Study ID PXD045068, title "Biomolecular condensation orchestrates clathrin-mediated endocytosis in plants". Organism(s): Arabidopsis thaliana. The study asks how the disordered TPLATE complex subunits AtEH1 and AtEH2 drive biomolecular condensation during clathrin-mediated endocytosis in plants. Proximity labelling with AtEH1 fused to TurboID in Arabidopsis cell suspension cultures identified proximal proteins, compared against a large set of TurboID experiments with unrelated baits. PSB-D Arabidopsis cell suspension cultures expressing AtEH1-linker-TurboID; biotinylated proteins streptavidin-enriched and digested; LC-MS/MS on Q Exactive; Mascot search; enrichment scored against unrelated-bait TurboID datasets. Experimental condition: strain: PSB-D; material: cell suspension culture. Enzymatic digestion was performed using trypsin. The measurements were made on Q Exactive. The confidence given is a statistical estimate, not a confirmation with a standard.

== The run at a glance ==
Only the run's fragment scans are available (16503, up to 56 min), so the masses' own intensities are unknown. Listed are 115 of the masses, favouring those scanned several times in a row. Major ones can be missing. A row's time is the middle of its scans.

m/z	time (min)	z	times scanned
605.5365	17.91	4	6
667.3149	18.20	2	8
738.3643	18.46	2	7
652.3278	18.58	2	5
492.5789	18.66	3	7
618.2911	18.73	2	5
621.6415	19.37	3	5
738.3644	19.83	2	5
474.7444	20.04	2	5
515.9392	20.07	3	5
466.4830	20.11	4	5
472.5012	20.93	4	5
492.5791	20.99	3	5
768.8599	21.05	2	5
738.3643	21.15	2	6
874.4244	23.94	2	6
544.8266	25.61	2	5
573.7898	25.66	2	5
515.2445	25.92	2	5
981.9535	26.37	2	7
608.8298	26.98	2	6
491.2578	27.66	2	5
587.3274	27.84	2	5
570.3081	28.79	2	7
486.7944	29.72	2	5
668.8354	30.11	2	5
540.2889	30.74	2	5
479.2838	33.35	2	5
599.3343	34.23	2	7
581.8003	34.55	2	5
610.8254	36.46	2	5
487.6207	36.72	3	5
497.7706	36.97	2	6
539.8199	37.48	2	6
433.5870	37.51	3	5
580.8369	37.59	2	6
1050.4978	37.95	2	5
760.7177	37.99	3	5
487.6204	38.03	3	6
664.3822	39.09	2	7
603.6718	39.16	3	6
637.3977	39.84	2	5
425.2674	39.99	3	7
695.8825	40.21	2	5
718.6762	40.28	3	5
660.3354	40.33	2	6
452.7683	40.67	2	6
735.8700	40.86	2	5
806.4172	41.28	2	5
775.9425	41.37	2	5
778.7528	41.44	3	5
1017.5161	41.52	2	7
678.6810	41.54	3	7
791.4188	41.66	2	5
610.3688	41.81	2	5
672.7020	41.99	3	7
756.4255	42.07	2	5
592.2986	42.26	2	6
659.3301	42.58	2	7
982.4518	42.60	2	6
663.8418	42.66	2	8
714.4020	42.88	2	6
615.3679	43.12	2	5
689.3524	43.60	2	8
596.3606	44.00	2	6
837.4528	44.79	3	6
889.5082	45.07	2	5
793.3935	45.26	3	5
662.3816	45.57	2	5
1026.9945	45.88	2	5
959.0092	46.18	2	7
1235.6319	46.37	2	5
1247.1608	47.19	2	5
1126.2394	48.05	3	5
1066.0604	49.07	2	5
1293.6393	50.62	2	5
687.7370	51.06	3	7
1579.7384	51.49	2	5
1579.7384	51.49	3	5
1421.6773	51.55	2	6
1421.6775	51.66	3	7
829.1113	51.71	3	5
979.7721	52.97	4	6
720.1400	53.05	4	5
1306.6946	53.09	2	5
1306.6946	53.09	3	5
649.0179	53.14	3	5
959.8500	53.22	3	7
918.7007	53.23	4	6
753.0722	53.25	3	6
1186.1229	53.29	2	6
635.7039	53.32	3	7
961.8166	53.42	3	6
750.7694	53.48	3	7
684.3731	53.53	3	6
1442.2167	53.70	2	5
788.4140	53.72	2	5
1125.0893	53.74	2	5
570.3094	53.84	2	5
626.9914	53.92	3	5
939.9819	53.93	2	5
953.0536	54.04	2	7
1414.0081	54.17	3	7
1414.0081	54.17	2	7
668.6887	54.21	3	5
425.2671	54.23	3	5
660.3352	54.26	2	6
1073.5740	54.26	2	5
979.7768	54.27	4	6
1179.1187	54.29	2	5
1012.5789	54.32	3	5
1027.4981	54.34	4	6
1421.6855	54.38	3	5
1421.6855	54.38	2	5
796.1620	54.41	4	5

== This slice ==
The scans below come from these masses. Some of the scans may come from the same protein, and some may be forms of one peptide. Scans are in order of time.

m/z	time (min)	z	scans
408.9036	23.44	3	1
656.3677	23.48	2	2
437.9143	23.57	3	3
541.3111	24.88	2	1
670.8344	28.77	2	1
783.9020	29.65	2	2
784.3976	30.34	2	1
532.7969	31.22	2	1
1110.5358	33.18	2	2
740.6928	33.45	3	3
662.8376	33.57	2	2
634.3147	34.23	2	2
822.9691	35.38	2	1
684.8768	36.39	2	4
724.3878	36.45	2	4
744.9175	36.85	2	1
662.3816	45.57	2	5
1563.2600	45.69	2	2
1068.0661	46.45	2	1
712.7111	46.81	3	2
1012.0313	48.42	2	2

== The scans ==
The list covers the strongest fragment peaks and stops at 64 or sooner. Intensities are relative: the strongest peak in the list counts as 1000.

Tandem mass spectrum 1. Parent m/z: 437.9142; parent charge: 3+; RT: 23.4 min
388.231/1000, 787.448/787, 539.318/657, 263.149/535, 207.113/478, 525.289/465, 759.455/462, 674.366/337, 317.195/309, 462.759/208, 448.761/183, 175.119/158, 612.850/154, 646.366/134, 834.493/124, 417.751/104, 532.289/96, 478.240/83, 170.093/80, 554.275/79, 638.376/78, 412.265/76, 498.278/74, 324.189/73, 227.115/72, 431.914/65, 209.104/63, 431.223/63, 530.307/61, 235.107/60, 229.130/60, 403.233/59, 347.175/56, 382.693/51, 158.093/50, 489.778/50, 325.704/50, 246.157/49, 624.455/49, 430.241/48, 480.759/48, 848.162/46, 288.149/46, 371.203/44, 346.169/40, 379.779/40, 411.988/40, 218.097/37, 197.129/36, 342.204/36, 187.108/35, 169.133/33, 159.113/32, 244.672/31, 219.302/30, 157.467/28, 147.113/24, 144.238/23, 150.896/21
Annotation:
ion	m/z
y1+ +R	175.119
y2+ +A	246.157
y3+ +A	317.195
y4+ +A	388.231
y5+ +H	525.289
y5++	263.149
y6+ +L	638.376
y8+ +PV	834.493
y8++	417.751
y10++ +SR	539.318
y11++ +F	612.850
b2+ +SF	235.107
b4+ +SR	478.240
b5++ +P	288.149
b6+ +V	674.366
b7+ +L	787.448
b8++ +H	462.759
b9++ +A	498.278
y1-NH3+	158.093
y2-NH3+	229.130
y4-NH3+	371.203
y10-H2O++	530.307
a2+	207.113
a6+	646.366
a7+	759.455
p-H2O+++	431.914
internal PV-CO	169.133
internal PV	197.129
internal HA	209.104
Proposed peptide: SFSRPVLHAAAR, secure

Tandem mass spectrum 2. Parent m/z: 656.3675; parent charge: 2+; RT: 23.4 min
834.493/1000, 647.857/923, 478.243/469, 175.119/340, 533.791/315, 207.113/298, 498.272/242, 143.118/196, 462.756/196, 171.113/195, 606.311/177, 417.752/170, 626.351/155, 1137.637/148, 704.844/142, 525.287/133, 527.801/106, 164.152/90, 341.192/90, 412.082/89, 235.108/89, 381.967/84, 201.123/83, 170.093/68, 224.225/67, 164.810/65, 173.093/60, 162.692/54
Same neutral mass as scan 1, in a different charge state and at about the same time. Recurring here: scan 1's b2+, b4+, b8++, b9++, y1+, y5+, y8+ and y8++.
Annotation:
ion	m/z
y1+ +R	175.119
y5+	525.287
y8+ +PVL	834.493
y8++	417.752
b2+ +SF	235.108
b4+ +SR	478.243
b8++	462.756
b9++ +A	498.272
b10++ +A	533.791
a2+	207.113
p-NH3++	647.857
internal SRP	341.192
Proposed peptide: SFSRPVLHAAAR, secure

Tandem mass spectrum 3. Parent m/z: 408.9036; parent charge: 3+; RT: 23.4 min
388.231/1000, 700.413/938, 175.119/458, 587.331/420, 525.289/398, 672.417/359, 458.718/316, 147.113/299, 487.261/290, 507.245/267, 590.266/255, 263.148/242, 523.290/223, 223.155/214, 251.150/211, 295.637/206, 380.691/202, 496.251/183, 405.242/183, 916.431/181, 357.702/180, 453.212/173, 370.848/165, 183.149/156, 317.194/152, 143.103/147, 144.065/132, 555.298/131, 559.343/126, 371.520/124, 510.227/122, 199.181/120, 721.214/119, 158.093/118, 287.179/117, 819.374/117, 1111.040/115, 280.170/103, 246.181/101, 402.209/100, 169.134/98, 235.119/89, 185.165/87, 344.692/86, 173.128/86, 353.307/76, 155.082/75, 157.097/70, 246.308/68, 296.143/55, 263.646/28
Relative to scan 1, this peptide measures about 87.03 Da lighter. The peaks in common include that scan's y1+, y3+, y4+, y5+ and y5++. Shifted by that mass: that scan's b6+ to 587.331 (b5+ here), b7+ to 700.413 (b6+ here).
Annotation:
ion	m/z
y1+ +R	175.119
y3+ +AA	317.194
y4+ +A	388.231
y5+ +H	525.289
y5++	263.148
b5+	587.331
b6+ +L	700.413
y1-NH3+	158.093
a6+	672.417
Proposed peptide: FSRPVLHAAAR, secure

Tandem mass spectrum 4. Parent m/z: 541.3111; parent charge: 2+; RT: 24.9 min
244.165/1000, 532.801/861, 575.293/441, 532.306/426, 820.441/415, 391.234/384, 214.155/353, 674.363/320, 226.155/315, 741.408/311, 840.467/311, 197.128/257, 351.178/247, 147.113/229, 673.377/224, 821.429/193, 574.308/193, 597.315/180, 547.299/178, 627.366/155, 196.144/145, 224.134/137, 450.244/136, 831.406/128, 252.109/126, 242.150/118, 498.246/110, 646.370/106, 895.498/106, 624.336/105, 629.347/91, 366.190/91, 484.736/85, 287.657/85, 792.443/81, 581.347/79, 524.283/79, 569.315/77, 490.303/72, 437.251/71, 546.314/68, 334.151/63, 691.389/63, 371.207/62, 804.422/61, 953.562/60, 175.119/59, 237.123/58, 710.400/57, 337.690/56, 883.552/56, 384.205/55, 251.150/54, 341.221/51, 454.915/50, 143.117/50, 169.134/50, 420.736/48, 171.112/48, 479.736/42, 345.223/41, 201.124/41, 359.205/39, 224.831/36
Annotation:
ion	m/z
y1+ +K	147.113
y2+ +P	244.165
y3+ +F	391.234
y4+ +V	490.303
y5+ +H	627.366
y6+ +N	741.408
y6++	371.207
y7+ +V	840.467
y7++	420.736
y8+ +L	953.562
b2+ +QL	242.150
b3+ +V	341.221
b6+ +NHV	691.389
y2-H2O+	226.155
b4-H2O+	437.251
b5-H2O+	574.308
b5-NH3+	575.293
b5-H2O++	287.657
b6-H2O+	673.377
b6-NH3+	674.363
b6-NH3++	337.690
b7-H2O+	820.441
b7-NH3+	821.429
a2+	214.155
p-H2O++	532.306
p-NH3++	532.801
internal NH	252.109
internal VNH	351.178
internal HVF	384.205
internal VNHV	450.244
internal NHVF	498.246
Proposed peptide: QLVNHVFPK, secure

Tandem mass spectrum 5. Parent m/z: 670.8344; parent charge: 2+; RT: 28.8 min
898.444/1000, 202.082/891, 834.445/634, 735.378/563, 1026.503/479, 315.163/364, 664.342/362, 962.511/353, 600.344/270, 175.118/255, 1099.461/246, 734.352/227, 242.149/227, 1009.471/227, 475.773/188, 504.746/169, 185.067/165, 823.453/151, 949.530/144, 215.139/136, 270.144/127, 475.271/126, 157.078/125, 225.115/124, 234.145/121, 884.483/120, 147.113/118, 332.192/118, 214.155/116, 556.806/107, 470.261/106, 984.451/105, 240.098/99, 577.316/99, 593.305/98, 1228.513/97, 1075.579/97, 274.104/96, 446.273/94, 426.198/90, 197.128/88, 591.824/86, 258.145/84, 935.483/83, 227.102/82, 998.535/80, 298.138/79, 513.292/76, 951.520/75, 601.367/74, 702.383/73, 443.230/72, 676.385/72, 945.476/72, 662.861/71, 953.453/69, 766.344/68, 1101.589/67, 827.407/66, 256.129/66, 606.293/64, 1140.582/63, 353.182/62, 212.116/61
Annotation:
ion	m/z
y1+ +R	175.118
y4+ +SAL	446.273
y5+ +M(+15.99)	593.305
y6+ +A	664.342
y7+ +A	735.378
y8+ +Y	898.444
y9+ +Q	1026.503
b2+ +SN	202.082
b3+ +L	315.163
b4+ +Q	443.230
b5+ +Y	606.293
y6-CH4SO+	600.344
y8-CH4SO+	834.445
y9-NH3+	1009.471
y9-H2O++	504.746
b3-NH3+	298.138
b4-NH3+	426.198
internal LQ-CO	214.155
internal LQ	242.149
Proposed peptide: SNLQYAAM(+15.99)SALR, secure

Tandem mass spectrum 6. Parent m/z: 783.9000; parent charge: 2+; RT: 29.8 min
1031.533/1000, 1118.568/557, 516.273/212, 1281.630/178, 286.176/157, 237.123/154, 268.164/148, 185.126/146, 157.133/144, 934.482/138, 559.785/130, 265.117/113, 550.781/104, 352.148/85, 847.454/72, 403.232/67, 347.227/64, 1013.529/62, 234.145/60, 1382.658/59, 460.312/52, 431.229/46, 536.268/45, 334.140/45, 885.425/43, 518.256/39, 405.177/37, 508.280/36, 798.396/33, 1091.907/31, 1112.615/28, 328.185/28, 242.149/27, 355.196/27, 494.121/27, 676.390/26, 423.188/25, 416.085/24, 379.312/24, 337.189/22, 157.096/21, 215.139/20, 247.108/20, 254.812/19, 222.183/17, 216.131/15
Annotation:
ion	m/z
y2+ +SK	234.145
y3+ +L	347.227
y4+ +L	460.312
y6+ +SE	676.390
y8+ +GN	847.454
y9+ +S	934.482
y10+ +P	1031.533
y10++	516.273
y11+ +S	1118.568
y11++	559.785
y12+ +Y	1281.630
y13+ +T	1382.658
b2+ +AL	185.126
b3+ +T	286.176
b5+ +YS	536.268
y2-H2O+	216.131
y10-H2O+	1013.529
y11-H2O++	550.781
b3-H2O+	268.164
b4-H2O+	431.229
b5-H2O+	518.256
a2+	157.133
internal LT	215.139
internal TY-CO	237.123
internal TY-H2O	247.108
internal TY	265.117
internal TYS-H2O	334.140
internal TYS	352.148
Proposed peptide: ALTYSPSGNSELLSK, secure

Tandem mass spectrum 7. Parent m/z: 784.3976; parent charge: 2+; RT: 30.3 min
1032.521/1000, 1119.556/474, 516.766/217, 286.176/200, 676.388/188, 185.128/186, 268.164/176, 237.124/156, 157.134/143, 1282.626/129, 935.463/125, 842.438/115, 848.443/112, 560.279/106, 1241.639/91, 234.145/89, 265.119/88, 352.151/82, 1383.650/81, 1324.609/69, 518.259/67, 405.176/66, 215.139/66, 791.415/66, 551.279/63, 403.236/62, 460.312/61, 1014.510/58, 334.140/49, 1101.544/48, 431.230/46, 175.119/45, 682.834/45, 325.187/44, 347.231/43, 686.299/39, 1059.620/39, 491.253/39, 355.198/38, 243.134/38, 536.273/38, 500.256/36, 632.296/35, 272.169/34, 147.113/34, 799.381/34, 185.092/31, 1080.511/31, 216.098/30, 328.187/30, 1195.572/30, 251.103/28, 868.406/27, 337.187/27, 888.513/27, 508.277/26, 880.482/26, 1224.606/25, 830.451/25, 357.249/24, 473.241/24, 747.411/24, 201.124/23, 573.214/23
Compared with scan 6, the neutral mass is about 1.00 Da heavier. Shared peaks include scan 6's b2+, b3+, b5+, y2+, y3+, y4+ and y6+. Shifted by that mass, divided by the ion's charge: scan 6's y8+ to 848.443, y9+ to 935.463, y10+ to 1032.521, y10++ to 516.766, y11+ to 1119.556.
Annotation:
ion	m/z
y1+ +K	147.113
y2+ +S	234.145
y3+ +L	347.231
y4+ +L	460.312
y6+ +SE	676.388
y7+ +N(+0.98)	791.415
y8+ +G	848.443
y9+ +S	935.463
y10+ +P	1032.521
y10++	516.766
y11+ +S	1119.556
y11++	560.279
y12+ +Y	1282.626
y13+ +T	1383.650
b2+ +AL	185.128
b3+ +T	286.176
b5+ +YS	536.273
y10-H2O+	1014.510
y11-H2O+	1101.544
y11-H2O++	551.279
b3-H2O+	268.164
b4-H2O+	431.230
b5-H2O+	518.259
a2+	157.134
a5+	508.277
internal SP	185.092
internal LS	201.124
internal LT	215.139
internal TY-CO	237.124
internal EL	243.134
internal YS	251.103
internal TY	265.119
internal TYS-H2O	334.140
internal TYS	352.151
internal PSGN(+0.98)SE	573.214
Proposed peptide: ALTYSPSGN(+0.98)SELLSK, secure

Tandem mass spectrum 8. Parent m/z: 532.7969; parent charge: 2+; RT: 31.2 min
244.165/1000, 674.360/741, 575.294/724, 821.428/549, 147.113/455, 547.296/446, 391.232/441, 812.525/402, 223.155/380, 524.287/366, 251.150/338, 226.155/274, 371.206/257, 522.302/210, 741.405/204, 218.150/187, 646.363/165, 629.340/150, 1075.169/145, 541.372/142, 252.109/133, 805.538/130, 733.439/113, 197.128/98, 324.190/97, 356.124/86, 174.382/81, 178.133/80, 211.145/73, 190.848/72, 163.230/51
Relative to scan 4, this peptide measures about 17.03 Da lighter. The peaks in common include that scan's y1+, y2+, y3+, y6+ and y6++. Shifted by that mass: that scan's b3+ to 324.190, b6+ to 674.360.
Annotation:
ion	m/z
y1+ +K	147.113
y2+ +P	244.165
y3+ +F	391.232
y6+ +NHV	741.405
y6++	371.206
b3+ +(-17.03)-QLV	324.190
b5+ +NH	575.294
b6+ +V	674.360
b7+ +F	821.428
y2-H2O+	226.155
a2+	197.128
a5+	547.296
a6+	646.363
p-NH3++	524.287
internal NH	252.109
Proposed peptide: (-17.03)-QLVNHVFPK, secure

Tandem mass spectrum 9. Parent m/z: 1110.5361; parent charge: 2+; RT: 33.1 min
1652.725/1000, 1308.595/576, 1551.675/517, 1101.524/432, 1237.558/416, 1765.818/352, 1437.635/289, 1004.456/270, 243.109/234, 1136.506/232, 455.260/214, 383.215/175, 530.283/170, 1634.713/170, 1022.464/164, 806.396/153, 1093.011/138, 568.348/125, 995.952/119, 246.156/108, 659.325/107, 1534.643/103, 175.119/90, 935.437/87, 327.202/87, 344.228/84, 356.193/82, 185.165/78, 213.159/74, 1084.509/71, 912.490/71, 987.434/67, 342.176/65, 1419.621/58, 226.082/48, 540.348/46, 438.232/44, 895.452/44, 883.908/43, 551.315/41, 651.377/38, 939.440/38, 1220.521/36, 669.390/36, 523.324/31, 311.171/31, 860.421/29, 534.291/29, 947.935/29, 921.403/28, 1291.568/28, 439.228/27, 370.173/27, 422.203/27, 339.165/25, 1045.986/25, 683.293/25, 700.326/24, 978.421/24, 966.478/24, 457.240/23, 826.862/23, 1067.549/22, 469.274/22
Annotation:
ion	m/z
y1+ +R	175.119
y2+ +A	246.156
y3+ +H	383.215
y4+ +F	530.283
y5+ +E	659.325
y6+ +F	806.396
y7+ +E	935.437
y8+ +S	1022.464
y9+ +N	1136.506
y10+ +T	1237.558
y11+ +A	1308.595
y12+ +E	1437.635
y13+ +N	1551.675
y14+ +T	1652.725
y14++	826.862
y15+ +L	1765.818
y17++ +NQ	1004.456
b2+ +IV	213.159
b3+ +N	327.202
b4+ +Q	455.260
b5+ +L	568.348
b6+ +T	669.390
y10-NH3+	1220.521
y11-NH3+	1291.568
y12-H2O+	1419.621
y13-NH3+	1534.643
y14-H2O+	1634.713
y17-NH3++	995.952
b4-NH3+	438.232
b5-NH3+	551.315
b6-H2O+	651.377
b8-NH3+	895.452
b9-NH3+	966.478
a2+	185.165
a5+	540.348
p-H2O++	1101.524
internal NQ	243.109
internal VNQ	342.176
internal NQL	356.193
internal NQLT	457.240
Proposed peptide: IVNQLTNEATNSEFEFHAR, secure

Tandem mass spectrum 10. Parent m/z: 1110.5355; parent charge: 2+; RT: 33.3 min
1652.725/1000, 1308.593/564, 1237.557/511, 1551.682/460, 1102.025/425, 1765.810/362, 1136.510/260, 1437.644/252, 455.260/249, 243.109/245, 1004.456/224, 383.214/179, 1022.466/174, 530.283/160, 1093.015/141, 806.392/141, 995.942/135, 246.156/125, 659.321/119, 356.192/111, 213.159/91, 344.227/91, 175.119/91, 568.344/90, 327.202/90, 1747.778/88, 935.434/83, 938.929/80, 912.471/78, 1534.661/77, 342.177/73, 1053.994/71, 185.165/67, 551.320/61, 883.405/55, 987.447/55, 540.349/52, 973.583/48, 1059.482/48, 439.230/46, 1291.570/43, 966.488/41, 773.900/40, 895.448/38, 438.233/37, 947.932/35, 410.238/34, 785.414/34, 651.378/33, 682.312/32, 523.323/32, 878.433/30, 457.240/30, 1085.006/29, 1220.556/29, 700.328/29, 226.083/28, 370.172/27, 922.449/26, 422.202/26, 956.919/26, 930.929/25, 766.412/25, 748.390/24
Same precursor as scan 9 and at about the same time. The peaks in common include that scan's y9+, y10+, y11+, y12+, y13+, y14+, y15+ and y17++.
Annotation:
ion	m/z
y1+ +R	175.119
y2+ +A	246.156
y3+ +H	383.214
y4+ +F	530.283
y5+ +E	659.321
y6+ +F	806.392
y7+ +E	935.434
y8+ +S	1022.466
y9+ +N	1136.510
y10+ +T	1237.557
y11+ +A	1308.593
y12+ +E	1437.644
y13+ +N	1551.682
y14+ +T	1652.725
y15+ +L	1765.810
y15++	883.405
y17++ +NQ	1004.456
y18++ +V	1053.994
b2+ +IV	213.159
b3+ +N	327.202
b4+ +Q	455.260
b5+ +L	568.344
b8+ +TNE	912.471
y11-NH3+	1291.570
y13-NH3+	1534.661
y16-NH3++	938.929
y17-NH3++	995.942
b4-NH3+	438.233
b5-NH3+	551.320
b6-H2O+	651.378
b7-NH3+	766.412
b8-NH3+	895.448
b9-NH3+	966.488
a2+	185.165
a5+	540.349
p-NH3++	1102.025
internal NQ	243.109
internal VNQ	342.177
internal NQL	356.192
internal NQLT	457.240
Proposed peptide: IVNQLTNEATNSEFEFHAR, secure

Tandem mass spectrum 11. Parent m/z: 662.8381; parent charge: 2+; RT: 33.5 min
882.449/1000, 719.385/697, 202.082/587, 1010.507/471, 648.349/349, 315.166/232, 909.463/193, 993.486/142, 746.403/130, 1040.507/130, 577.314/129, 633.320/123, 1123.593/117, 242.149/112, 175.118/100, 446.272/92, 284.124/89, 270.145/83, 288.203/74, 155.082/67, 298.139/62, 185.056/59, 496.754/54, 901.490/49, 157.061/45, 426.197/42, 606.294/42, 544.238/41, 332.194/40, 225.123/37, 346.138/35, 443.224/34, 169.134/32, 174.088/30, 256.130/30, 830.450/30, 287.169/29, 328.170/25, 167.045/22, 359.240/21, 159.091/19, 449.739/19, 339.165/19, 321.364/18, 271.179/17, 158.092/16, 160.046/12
Relative to scan 5, the neutral mass is about 15.99 Da lighter. Recurring here: scan 5's b2+, b3+, b4+, b5+, y1+ and y4+. Moved by the same mass: scan 5's y5+ to 577.314, y6+ to 648.349, y7+ to 719.385, y8+ to 882.449, y9+ to 1010.507.
Annotation:
ion	m/z
y1+ +R	175.118
y2+ +L	288.203
y3+ +A	359.240
y4+ +S	446.272
y5+ +M	577.314
y6+ +A	648.349
y7+ +A	719.385
y8+ +Y	882.449
y9+ +Q	1010.507
y10+ +L	1123.593
b2+ +SN	202.082
b3+ +L	315.166
b4+ +Q	443.224
b5+ +Y	606.294
y1-NH3+	158.092
y2-NH3+	271.179
y9-NH3+	993.486
y9-H2O++	496.754
b2-NH3+	185.056
b3-NH3+	298.139
b4-NH3+	426.197
a2+	174.088
a3+	287.169
internal LQ	242.149
Proposed peptide: SNLQYAAMSALR, secure
Looks chimeric with: GPEMYISEEIR, charge 2, m/z 662.31; its peaks: b2+ 155.082, b3+ 284.124, y5+ 633.320, y6+ 746.403, y7+ 909.463, y8+ 1040.507

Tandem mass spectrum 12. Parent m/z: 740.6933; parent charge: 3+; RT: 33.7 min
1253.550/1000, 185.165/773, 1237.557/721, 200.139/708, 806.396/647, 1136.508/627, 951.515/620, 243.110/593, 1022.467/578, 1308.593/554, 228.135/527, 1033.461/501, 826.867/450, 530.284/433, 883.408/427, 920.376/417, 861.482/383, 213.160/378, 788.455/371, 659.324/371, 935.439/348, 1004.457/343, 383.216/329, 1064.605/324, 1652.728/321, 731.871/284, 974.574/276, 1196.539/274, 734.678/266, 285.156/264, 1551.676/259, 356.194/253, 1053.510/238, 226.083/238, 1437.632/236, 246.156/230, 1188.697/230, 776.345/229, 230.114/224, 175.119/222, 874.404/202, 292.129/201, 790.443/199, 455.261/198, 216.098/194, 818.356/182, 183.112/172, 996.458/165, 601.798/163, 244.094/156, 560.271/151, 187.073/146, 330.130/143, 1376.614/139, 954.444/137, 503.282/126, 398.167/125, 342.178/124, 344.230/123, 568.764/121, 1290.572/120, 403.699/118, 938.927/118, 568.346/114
Same neutral mass as scan 9, in a different charge state. Recurring here: that scan's y9+, y10+, y11+, y12+, y13+, y14+, y14++ and y17++.
Annotation:
ion	m/z
y1+ +R	175.119
y2+ +A	246.156
y3+ +H	383.216
y4+ +F	530.284
y5+ +E	659.324
y6+ +F	806.396
y6++	403.699
y7+ +E	935.439
y8+ +S	1022.467
y9+ +N	1136.508
y9++	568.764
y10+ +T	1237.557
y11+ +A	1308.593
y12+ +E	1437.632
y13+ +N	1551.676
y13++	776.345
y14+ +T	1652.728
y14++	826.867
y15++ +L	883.408
y17++ +NQ	1004.457
b2+ +IV	213.160
b4+ +NQ	455.261
b5+ +L	568.346
y11-H2O+	1290.572
y14-NH3++	818.356
y15-H2O++	874.404
y16-NH3++	938.927
a2+	185.165
internal TN	216.098
internal NE-H2O	226.083
internal NQ	243.110
internal NE	244.094
internal VNQ	342.178
internal NQL	356.194
Proposed peptide: IVNQLTNEATNSEFEFHAR, secure

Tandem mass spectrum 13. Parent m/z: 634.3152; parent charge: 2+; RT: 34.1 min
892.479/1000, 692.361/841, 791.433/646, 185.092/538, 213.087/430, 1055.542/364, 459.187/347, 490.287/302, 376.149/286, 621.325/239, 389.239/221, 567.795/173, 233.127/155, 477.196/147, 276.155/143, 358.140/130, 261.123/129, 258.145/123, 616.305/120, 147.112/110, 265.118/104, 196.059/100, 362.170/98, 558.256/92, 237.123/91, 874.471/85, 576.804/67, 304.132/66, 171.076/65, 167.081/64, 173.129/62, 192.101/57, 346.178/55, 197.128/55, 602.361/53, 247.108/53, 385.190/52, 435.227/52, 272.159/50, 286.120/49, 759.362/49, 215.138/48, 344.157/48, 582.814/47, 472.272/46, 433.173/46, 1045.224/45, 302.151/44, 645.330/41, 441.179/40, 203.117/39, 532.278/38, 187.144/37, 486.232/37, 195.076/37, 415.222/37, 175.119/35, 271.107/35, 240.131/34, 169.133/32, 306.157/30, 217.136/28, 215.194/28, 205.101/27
Annotation:
ion	m/z
y1+ +K	147.112
y2+ +E	276.155
y3+ +L	389.239
y4+ +T	490.287
y5+ +M	621.325
y6+ +A	692.361
y7+ +V	791.433
y8+ +T	892.479
y9+ +Y	1055.542
y10++ +P	576.804
b2+ +DP	213.087
b3+ +Y	376.149
b4+ +T	477.196
y2-H2O+	258.145
y4-H2O+	472.272
y8-H2O+	874.471
y10-H2O++	567.795
b2-H2O+	195.076
b3-H2O+	358.140
b4-H2O+	459.187
b5-H2O+	558.256
a2+	185.092
internal TL-CO	187.144
internal TL-H2O	197.128
internal TL	215.138
internal PY-CO	233.127
internal YT-CO	237.123
internal YT-H2O	247.108
internal PY	261.123
internal YT	265.118
internal TVA	272.159
internal AMT-H2O	286.120
internal VAM	302.151
internal AMT	304.132
internal PYT-H2O	344.157
internal MTL	346.178
internal PYT	362.170
internal PYTVA	532.278
Proposed peptide: DPYTVAMTLEK, secure

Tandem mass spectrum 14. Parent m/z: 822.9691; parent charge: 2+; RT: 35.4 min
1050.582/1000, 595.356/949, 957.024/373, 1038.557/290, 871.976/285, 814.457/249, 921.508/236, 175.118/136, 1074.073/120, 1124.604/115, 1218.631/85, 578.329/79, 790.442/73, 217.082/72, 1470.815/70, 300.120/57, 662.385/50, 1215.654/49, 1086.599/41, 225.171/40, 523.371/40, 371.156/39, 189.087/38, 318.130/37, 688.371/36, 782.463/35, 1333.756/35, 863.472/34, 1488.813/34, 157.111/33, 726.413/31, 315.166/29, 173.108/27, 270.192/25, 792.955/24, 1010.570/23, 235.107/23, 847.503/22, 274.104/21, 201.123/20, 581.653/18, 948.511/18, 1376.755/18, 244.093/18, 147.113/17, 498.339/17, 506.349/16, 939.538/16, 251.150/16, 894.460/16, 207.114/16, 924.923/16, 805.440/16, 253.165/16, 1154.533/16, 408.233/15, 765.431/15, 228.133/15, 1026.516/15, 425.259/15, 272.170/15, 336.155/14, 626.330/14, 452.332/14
Annotation:
ion	m/z
y1+ +R	175.118
y3+ +LH	425.259
y6+ +PLF	782.463
y9+ +PGN	1050.582
y12++ +PLD	688.371
y13+ +L	1488.813
b2+ +RL	270.192
b5+ +PLD	595.356
b8+ +PGN	863.472
b12+	1333.756
b13+ +H	1470.815
y3-NH3+	408.233
y6-NH3+	765.431
b2-NH3+	253.165
b5-NH3+	578.329
p-NH3++	814.457
internal LH	251.150
internal PGNPLF	626.330
Proposed peptide: RLPLDPGNPLFLHR, secure

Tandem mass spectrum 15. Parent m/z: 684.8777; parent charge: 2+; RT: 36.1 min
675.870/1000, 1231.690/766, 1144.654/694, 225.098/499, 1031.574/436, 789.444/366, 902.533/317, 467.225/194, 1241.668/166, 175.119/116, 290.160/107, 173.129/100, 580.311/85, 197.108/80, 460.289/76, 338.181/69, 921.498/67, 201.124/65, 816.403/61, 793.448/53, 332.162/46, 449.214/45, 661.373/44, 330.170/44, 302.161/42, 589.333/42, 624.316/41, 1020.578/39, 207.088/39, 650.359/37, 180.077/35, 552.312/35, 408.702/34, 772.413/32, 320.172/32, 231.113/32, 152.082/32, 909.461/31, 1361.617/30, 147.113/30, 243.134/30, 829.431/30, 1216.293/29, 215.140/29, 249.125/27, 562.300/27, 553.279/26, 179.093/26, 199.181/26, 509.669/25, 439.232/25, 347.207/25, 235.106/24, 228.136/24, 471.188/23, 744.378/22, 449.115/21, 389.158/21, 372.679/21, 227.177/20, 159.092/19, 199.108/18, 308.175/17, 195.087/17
Annotation:
ion	m/z
y1+ +R	175.119
y3+ +AT	347.207
y4+ +L	460.289
y5+ +E	589.333
y7+ +LS	789.444
y8+ +I	902.533
y9+ +E	1031.574
y10+ +L	1144.654
y11+ +S	1231.690
b2+ +HS	225.098
b3+ +L	338.181
b4+ +E	467.225
b5+ +I	580.311
b8+ +LSE	909.461
y6-NH3++	330.170
y7-NH3+	772.413
b2-H2O+	207.088
b3-H2O+	320.172
b4-H2O+	449.214
b5-H2O+	562.300
a4+	439.232
a5+	552.312
p-H2O++	675.870
internal SL-CO	173.129
internal IL-CO	199.181
internal SL	201.124
internal LE-CO	215.140
internal IL	227.177
internal LE	243.134
Proposed peptide: HSLEILSELATR, secure

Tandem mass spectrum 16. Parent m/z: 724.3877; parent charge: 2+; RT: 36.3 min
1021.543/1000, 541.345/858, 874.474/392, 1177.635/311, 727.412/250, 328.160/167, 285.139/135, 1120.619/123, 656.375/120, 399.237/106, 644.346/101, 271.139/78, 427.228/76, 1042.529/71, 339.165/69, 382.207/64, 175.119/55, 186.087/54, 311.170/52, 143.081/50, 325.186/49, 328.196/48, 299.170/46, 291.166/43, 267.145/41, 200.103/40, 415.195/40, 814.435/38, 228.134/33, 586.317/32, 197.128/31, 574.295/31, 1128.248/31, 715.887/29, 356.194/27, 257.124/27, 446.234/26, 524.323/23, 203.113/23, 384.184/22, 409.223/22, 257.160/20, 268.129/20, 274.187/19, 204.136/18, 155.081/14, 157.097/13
Annotation:
ion	m/z
y1+ +R	175.119
y2+ +V	274.187
y5+ +PVA	541.345
y6+ +D	656.375
y7+ +A	727.412
y8+ +F	874.474
y9+ +F	1021.543
y10+ +V	1120.619
y11+ +G	1177.635
b2+ +AA	143.081
b3+ +Q	271.139
b4+ +G	328.160
b5+ +V	427.228
b6+ +F	574.295
y2-NH3+	257.160
y3-NH3+	328.196
y5-NH3+	524.323
y12-H2O++	644.346
b5-H2O+	409.223
a5+	399.237
internal GV	157.097
internal QG	186.087
internal PV	197.128
internal AQ	200.103
internal AQG	257.124
internal AQGV	356.194
Proposed peptide: AAQGVFFADPVAVR, secure

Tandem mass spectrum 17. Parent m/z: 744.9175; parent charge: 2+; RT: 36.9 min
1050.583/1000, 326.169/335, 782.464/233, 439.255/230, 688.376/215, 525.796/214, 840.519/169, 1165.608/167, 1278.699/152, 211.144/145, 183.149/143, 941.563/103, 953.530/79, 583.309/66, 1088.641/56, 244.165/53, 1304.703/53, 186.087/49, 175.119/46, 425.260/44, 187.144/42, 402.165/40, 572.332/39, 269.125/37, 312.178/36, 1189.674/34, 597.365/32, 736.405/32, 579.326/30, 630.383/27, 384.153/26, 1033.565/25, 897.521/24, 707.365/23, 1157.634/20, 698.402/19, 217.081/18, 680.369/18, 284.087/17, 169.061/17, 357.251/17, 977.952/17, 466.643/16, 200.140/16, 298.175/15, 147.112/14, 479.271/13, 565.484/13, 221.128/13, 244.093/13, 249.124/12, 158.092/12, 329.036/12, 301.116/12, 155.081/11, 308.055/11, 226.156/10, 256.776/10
Compared with scan 14, this peptide measures about 156.10 Da lighter. Shared peaks include that scan's y1+, y3+, y6+, y9+ and y12++. Shifted by that mass: that scan's b5+ to 439.255 (b4+ here), b8+ to 707.365 (b7+ here).
Annotation:
ion	m/z
y1+ +R	175.119
y2+ +H	312.178
y3+ +L	425.260
y4+ +F	572.332
y6+ +PL	782.464
y8+ +GN	953.530
y9+ +P	1050.583
y9++	525.796
y10+ +D	1165.608
y10++	583.309
y11+ +L	1278.699
y12++ +P	688.376
b2+ +LP	211.144
b4+ +LD	439.255
b7+ +PGN	707.365
y1-NH3+	158.092
y9-NH3+	1033.565
a2+	183.149
p-NH3++	736.405
internal PG	155.081
internal PGN	269.125
internal PLD	326.169
internal DPGN	384.153
Proposed peptide: LPLDPGNPLFLHR, secure

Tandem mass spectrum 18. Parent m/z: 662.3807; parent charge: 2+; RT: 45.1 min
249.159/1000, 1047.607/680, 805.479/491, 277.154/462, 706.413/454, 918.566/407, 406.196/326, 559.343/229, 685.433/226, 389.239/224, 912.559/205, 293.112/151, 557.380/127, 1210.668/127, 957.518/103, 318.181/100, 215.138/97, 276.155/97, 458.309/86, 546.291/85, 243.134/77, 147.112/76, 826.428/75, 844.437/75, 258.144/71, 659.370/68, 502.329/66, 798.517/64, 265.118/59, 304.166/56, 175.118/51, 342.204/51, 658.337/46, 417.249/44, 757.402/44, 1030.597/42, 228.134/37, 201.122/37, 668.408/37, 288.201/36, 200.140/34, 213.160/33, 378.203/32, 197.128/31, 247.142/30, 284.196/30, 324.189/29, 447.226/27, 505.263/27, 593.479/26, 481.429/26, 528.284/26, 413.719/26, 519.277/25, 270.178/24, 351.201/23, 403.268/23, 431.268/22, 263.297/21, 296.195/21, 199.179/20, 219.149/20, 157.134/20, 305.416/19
Annotation:
ion	m/z
y1+ +K	147.112
y2+ +E	276.155
y3+ +L	389.239
y5+ +GI	559.343
y6+ +F	706.413
y7+ +V	805.479
y8+ +I	918.566
y9+ +E	1047.607
y10+ +Y	1210.668
b2+ +LY	277.154
b3+ +E	406.196
b4+ +I	519.277
y2-H2O+	258.144
b9-H2O+	1030.597
a2+	249.159
a3+	378.203
internal IV	213.160
internal EI-CO	215.138
internal VF-CO	219.149
internal EI	243.134
internal VF	247.142
internal YE-CO	265.118
internal GIL	284.196
internal YE	293.112
internal VFG	304.166
internal FGI	318.181
internal EIV-H2O	324.189
internal EIV	342.204
internal IVFG	417.249
internal YEIV	505.263
Proposed peptide: LYEIVFGILEK, secure
Looks chimeric with: KEAELSVSLLNIQVGLIR, charge 3, m/z 661.39; its peaks: y1+ 175.118, y2+ 288.201, y4+ 458.309, b6+ 658.337, y6+ 685.433, b7+ 757.402, y7+ 798.517, b8+ 844.437, y8+ 912.559, b9+ 957.518

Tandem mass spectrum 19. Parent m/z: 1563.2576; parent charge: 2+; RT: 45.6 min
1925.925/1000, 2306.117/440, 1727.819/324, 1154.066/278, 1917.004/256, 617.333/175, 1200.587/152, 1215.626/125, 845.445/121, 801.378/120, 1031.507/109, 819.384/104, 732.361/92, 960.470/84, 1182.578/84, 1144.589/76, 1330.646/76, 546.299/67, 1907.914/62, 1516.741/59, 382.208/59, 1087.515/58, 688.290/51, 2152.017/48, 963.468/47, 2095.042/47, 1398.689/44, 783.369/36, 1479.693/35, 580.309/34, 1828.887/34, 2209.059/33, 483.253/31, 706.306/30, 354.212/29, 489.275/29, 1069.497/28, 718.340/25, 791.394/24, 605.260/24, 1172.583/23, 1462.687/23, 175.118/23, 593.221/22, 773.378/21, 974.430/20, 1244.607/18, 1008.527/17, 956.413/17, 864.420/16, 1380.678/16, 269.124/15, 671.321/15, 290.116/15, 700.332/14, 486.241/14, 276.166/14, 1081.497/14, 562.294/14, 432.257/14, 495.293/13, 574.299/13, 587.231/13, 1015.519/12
Annotation:
ion	m/z
y1+ +R	175.118
y2+ +T	276.166
y4+ +GV	432.257
y5+ +G	489.275
y6+ +G	546.299
y7+ +A	617.333
y8+ +D	732.361
y9+ +I	845.445
y10+ +D	960.470
y11+ +A	1031.507
y12+ +L	1144.589
y13+ +A	1215.626
y14+ +D	1330.646
y15+ +W	1516.741
y17+ +PN	1727.819
y17++	864.420
y18+ +T	1828.887
y19+ +P	1925.925
y19++	963.468
y24++	1154.066
b7+	718.340
b8+ +T	819.384
b12+	1087.515
b13+ +I	1200.587
b15+ +PT	1398.689
y19-H2O+	1907.914
b7-H2O+	700.332
b8-H2O+	801.378
b12-H2O+	1069.497
b13-H2O+	1182.578
b15-H2O+	1380.678
a8+	791.394
internal PGGG	269.124
internal TGM	290.116
internal PGGGI	382.208
Proposed peptide: ILSDTGMTPGGGIPTPNWDALADIDAGGGVTR, secure

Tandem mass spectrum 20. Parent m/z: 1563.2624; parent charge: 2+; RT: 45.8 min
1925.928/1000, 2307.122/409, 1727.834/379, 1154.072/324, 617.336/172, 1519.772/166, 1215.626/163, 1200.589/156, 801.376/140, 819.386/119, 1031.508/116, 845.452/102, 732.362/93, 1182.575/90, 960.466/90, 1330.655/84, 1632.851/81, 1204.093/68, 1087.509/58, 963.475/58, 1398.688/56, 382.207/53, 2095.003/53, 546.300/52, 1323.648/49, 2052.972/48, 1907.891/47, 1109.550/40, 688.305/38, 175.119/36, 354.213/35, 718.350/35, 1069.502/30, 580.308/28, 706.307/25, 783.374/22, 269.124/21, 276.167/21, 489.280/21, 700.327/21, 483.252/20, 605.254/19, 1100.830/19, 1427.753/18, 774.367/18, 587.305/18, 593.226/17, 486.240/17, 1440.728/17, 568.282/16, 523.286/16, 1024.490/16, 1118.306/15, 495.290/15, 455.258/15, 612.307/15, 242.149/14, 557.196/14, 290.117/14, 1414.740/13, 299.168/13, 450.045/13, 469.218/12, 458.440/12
The same precursor as scan 19 and at about the same time. Shared peaks include that scan's y10+, y11+, y13+, y14+, y17+, y19+, y19++ and y24++.
Annotation:
ion	m/z
y1+ +R	175.119
y2+ +T	276.167
y5+ +GGV	489.280
y6+ +G	546.300
y7+ +A	617.336
y8+ +D	732.362
y9+ +I	845.452
y10+ +D	960.466
y11+ +A	1031.508
y13+ +AL	1215.626
y14+ +D	1330.655
y17+ +PNW	1727.834
y19+ +PT	1925.928
y19++	963.475
y24+	2307.122
y24++	1154.072
b6+	587.305
b7+ +M	718.350
b8+ +T	819.386
b12+	1087.509
b13+ +I	1200.589
b15+ +PT	1398.688
b21+	2095.003
b7-H2O+	700.327
b8-H2O+	801.376
b12-H2O+	1069.502
b13-H2O+	1182.575
internal PGGG	269.124
internal TGM	290.117
internal PGGGI	382.207
Proposed peptide: ILSDTGMTPGGGIPTPNWDALADIDAGGGVTR, secure

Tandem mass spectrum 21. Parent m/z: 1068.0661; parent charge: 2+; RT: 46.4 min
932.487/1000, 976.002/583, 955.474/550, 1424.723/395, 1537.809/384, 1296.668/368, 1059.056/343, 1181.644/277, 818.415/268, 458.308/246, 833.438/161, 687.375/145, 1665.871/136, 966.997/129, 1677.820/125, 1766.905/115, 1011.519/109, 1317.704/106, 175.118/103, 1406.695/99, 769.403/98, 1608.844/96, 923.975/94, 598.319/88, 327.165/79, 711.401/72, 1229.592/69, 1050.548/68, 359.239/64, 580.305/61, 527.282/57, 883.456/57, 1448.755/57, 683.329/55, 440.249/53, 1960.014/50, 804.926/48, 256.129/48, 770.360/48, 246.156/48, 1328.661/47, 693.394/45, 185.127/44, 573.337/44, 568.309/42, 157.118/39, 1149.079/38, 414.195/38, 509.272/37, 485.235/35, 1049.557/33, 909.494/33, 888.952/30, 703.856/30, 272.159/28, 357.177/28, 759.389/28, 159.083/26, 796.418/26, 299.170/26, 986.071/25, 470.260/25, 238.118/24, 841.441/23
Annotation:
ion	m/z
y1+ +R	175.118
y2+ +A	246.156
y3+ +L	359.239
y4+ +V	458.308
y5+ +D	573.337
y6+ +N	687.375
y7+ +M	818.415
y8+ +H	955.474
y10+ +IL	1181.644
y11+ +D	1296.668
y12+ +Q	1424.723
y13+ +L	1537.809
y13++	769.403
y14+ +A	1608.844
y14++	804.926
y15+ +G	1665.871
y15++	833.438
y16+ +T	1766.905
y17++ +P	932.487
y18++ +S	976.002
y19++ +A	1011.519
b2+ +LA	185.127
b3+ +S	272.159
b5+ +PT	470.260
b6+ +G	527.282
b7+ +A	598.319
b8+ +L	711.401
b13+	1317.704
b14+ +M	1448.755
b16+ +ND	1677.820
b17++ +V	888.952
y12-H2O++	703.856
y14-NH3++	796.418
y17-NH3++	923.975
y18-H2O++	966.997
b6-H2O+	509.272
b7-H2O+	580.305
b8-H2O+	693.394
b11-H2O+	1049.557
b11-NH3+	1050.548
p-H2O++	1059.056
internal ASP-H2O	238.118
internal ASP	256.129
internal PTGA	327.165
internal LQD	357.177
internal PTGAL	440.249
internal PTGALQ	568.309
Proposed peptide: LASPTGALQDILHMNDVLAR, secure

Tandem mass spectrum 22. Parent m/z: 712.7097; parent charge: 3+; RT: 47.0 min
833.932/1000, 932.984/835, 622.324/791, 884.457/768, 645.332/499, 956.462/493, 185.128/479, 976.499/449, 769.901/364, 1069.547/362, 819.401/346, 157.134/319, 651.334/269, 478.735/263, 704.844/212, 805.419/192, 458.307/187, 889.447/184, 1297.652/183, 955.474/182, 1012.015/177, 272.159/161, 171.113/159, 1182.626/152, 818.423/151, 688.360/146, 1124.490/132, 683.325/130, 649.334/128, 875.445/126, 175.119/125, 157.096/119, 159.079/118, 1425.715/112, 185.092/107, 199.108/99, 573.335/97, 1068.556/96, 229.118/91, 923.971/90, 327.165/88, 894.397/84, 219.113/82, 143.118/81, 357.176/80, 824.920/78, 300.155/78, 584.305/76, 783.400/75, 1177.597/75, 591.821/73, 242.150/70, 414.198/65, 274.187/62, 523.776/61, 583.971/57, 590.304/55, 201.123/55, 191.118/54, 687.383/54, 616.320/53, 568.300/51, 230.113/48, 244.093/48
Compared with scan 21, the neutral mass is about 0.99 Da heavier. Recurring here: scan 21's b2+, b3+, y1+, y4+ and y5+. Shifted by that mass, divided by the ion's charge: that scan's b17++ to 889.447, y6+ to 688.360, y7+ to 819.401, y8+ to 956.462, y10+ to 1182.626.
Annotation:
ion	m/z
y1+ +R	175.119
y4+ +VLA	458.307
y5+ +D	573.335
y6+ +N(+0.98)	688.360
y7+ +M	819.401
y8+ +H	956.462
y8++	478.735
y9+ +L	1069.547
y10+ +I	1182.626
y10++	591.821
y11+ +D	1297.652
y11++	649.334
y12+ +Q	1425.715
y13++ +L	769.901
y14++ +A	805.419
y15++ +G	833.932
y16++ +T	884.457
y17++ +P	932.984
y17+++	622.324
y18++ +S	976.499
y18+++	651.334
y19++ +A	1012.015
b2+ +LA	185.128
b3+ +S	272.159
b17++	889.447
y12-NH3++	704.844
y15-H2O++	824.920
y16-H2O++	875.445
y17-H2O++	923.971
a2+	157.134
p++	1068.556
internal SP-CO	157.096
internal PT-CO	171.113
internal SP	185.092
internal PT	199.108
internal DI-CO	201.123
internal DI	229.118
internal TGA	230.113
internal LQ	242.150
internal QD	244.093
internal PTGA	327.165
internal LQD	357.176
Proposed peptide: LASPTGALQDILHMN(+0.98)DVLAR, secure

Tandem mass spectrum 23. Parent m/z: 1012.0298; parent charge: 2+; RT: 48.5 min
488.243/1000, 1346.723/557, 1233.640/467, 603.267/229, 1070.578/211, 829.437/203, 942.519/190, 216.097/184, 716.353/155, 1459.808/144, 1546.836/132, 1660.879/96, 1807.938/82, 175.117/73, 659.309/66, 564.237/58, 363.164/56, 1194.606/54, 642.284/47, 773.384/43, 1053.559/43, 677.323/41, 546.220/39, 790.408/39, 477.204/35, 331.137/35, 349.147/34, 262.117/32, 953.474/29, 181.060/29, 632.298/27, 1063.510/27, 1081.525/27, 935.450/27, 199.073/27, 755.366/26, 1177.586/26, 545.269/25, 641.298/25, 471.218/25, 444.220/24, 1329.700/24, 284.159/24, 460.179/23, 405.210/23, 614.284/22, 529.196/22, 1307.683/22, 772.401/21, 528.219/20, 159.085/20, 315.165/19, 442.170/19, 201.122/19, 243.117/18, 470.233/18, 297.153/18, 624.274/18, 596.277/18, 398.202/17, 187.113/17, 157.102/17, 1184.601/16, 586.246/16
Annotation:
ion	m/z
y1+ +R	175.117
y4+ +PSE	488.243
y5+ +D	603.267
y6+ +L	716.353
y7+ +L	829.437
y8+ +L	942.519
y9+ +Q	1070.578
y10+ +Y	1233.640
y11+ +L	1346.723
y12+ +I	1459.808
y13+ +S	1546.836
y14+ +N	1660.879
y15+ +F	1807.938
b2+ +SQ	216.097
b3+ +F	363.164
b4+ +N	477.204
b5+ +S	564.237
b6+ +I	677.323
b7+ +L	790.408
b8+ +Y	953.474
b9+ +Q	1081.525
b10+ +L	1194.606
b11+ +L	1307.683
y4-H2O+	470.233
y4-NH3+	471.218
y5-NH3+	586.246
y9-NH3+	1053.559
y11-NH3+	1329.700
b2-NH3+	199.073
b4-NH3+	460.179
b6-H2O+	659.309
b7-H2O+	772.401
b7-NH3+	773.384
b8-H2O+	935.450
b9-H2O+	1063.510
b10-NH3+	1177.586
internal SI	201.122
internal FN	262.117
internal NSI-H2O	297.153
internal NSI	315.165
internal FNS-H2O	331.137
internal FNS	349.147
internal LYQ	405.210
Proposed peptide: SQFNSILYQLLLDPSER, secure

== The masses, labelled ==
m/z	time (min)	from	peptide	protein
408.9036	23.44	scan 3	FSRPVLHAAAR	TASH3
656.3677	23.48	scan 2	SFSRPVLHAAAR	TASH3
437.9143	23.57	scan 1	SFSRPVLHAAAR	TASH3
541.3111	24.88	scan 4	QLVNHVFPK	TASH3
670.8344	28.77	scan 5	SNLQYAAM(+15.99)SALR	TASH3
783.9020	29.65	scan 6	ALTYSPSGNSELLSK	TASH3
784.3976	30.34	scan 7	ALTYSPSGN(+0.98)SELLSK	TASH3
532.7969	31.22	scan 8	(-17.03)-QLVNHVFPK	TASH3
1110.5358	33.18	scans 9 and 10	IVNQLTNEATNSEFEFHAR	TASH3
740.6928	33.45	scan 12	IVNQLTNEATNSEFEFHAR	TASH3
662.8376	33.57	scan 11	SNLQYAAMSALR	TASH3
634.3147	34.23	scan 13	DPYTVAMTLEK	TASH3
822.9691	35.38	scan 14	RLPLDPGNPLFLHR	TASH3
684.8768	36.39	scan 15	HSLEILSELATR	TASH3
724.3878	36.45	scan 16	AAQGVFFADPVAVR	TASH3
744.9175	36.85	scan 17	LPLDPGNPLFLHR	TASH3
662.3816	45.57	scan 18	LYEIVFGILEK	TASH3
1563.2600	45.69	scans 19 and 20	ILSDTGMTPGGGIPTPNWDALADIDAGGGVTR	TASH3
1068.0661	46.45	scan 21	LASPTGALQDILHMNDVLAR	TASH3
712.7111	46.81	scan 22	LASPTGALQDILHMN(+0.98)DVLAR	TASH3
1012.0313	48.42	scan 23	SQFNSILYQLLLDPSER	TASH3

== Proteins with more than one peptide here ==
- Scans 1, 2, 3, 4, 5, 6, 7, 8, 9, 10, 11, 12, 13, 14, 15, 16, 17, 18, 19, 20, 21, 22 and 23: 15 peptides of SH3 domain-containing protein (TASH3, F4IL68). These scans cover residues 125-133, 171-202, 209-227, 234-259, 285-367, 391-407 and 480-491 of its 1198 residues.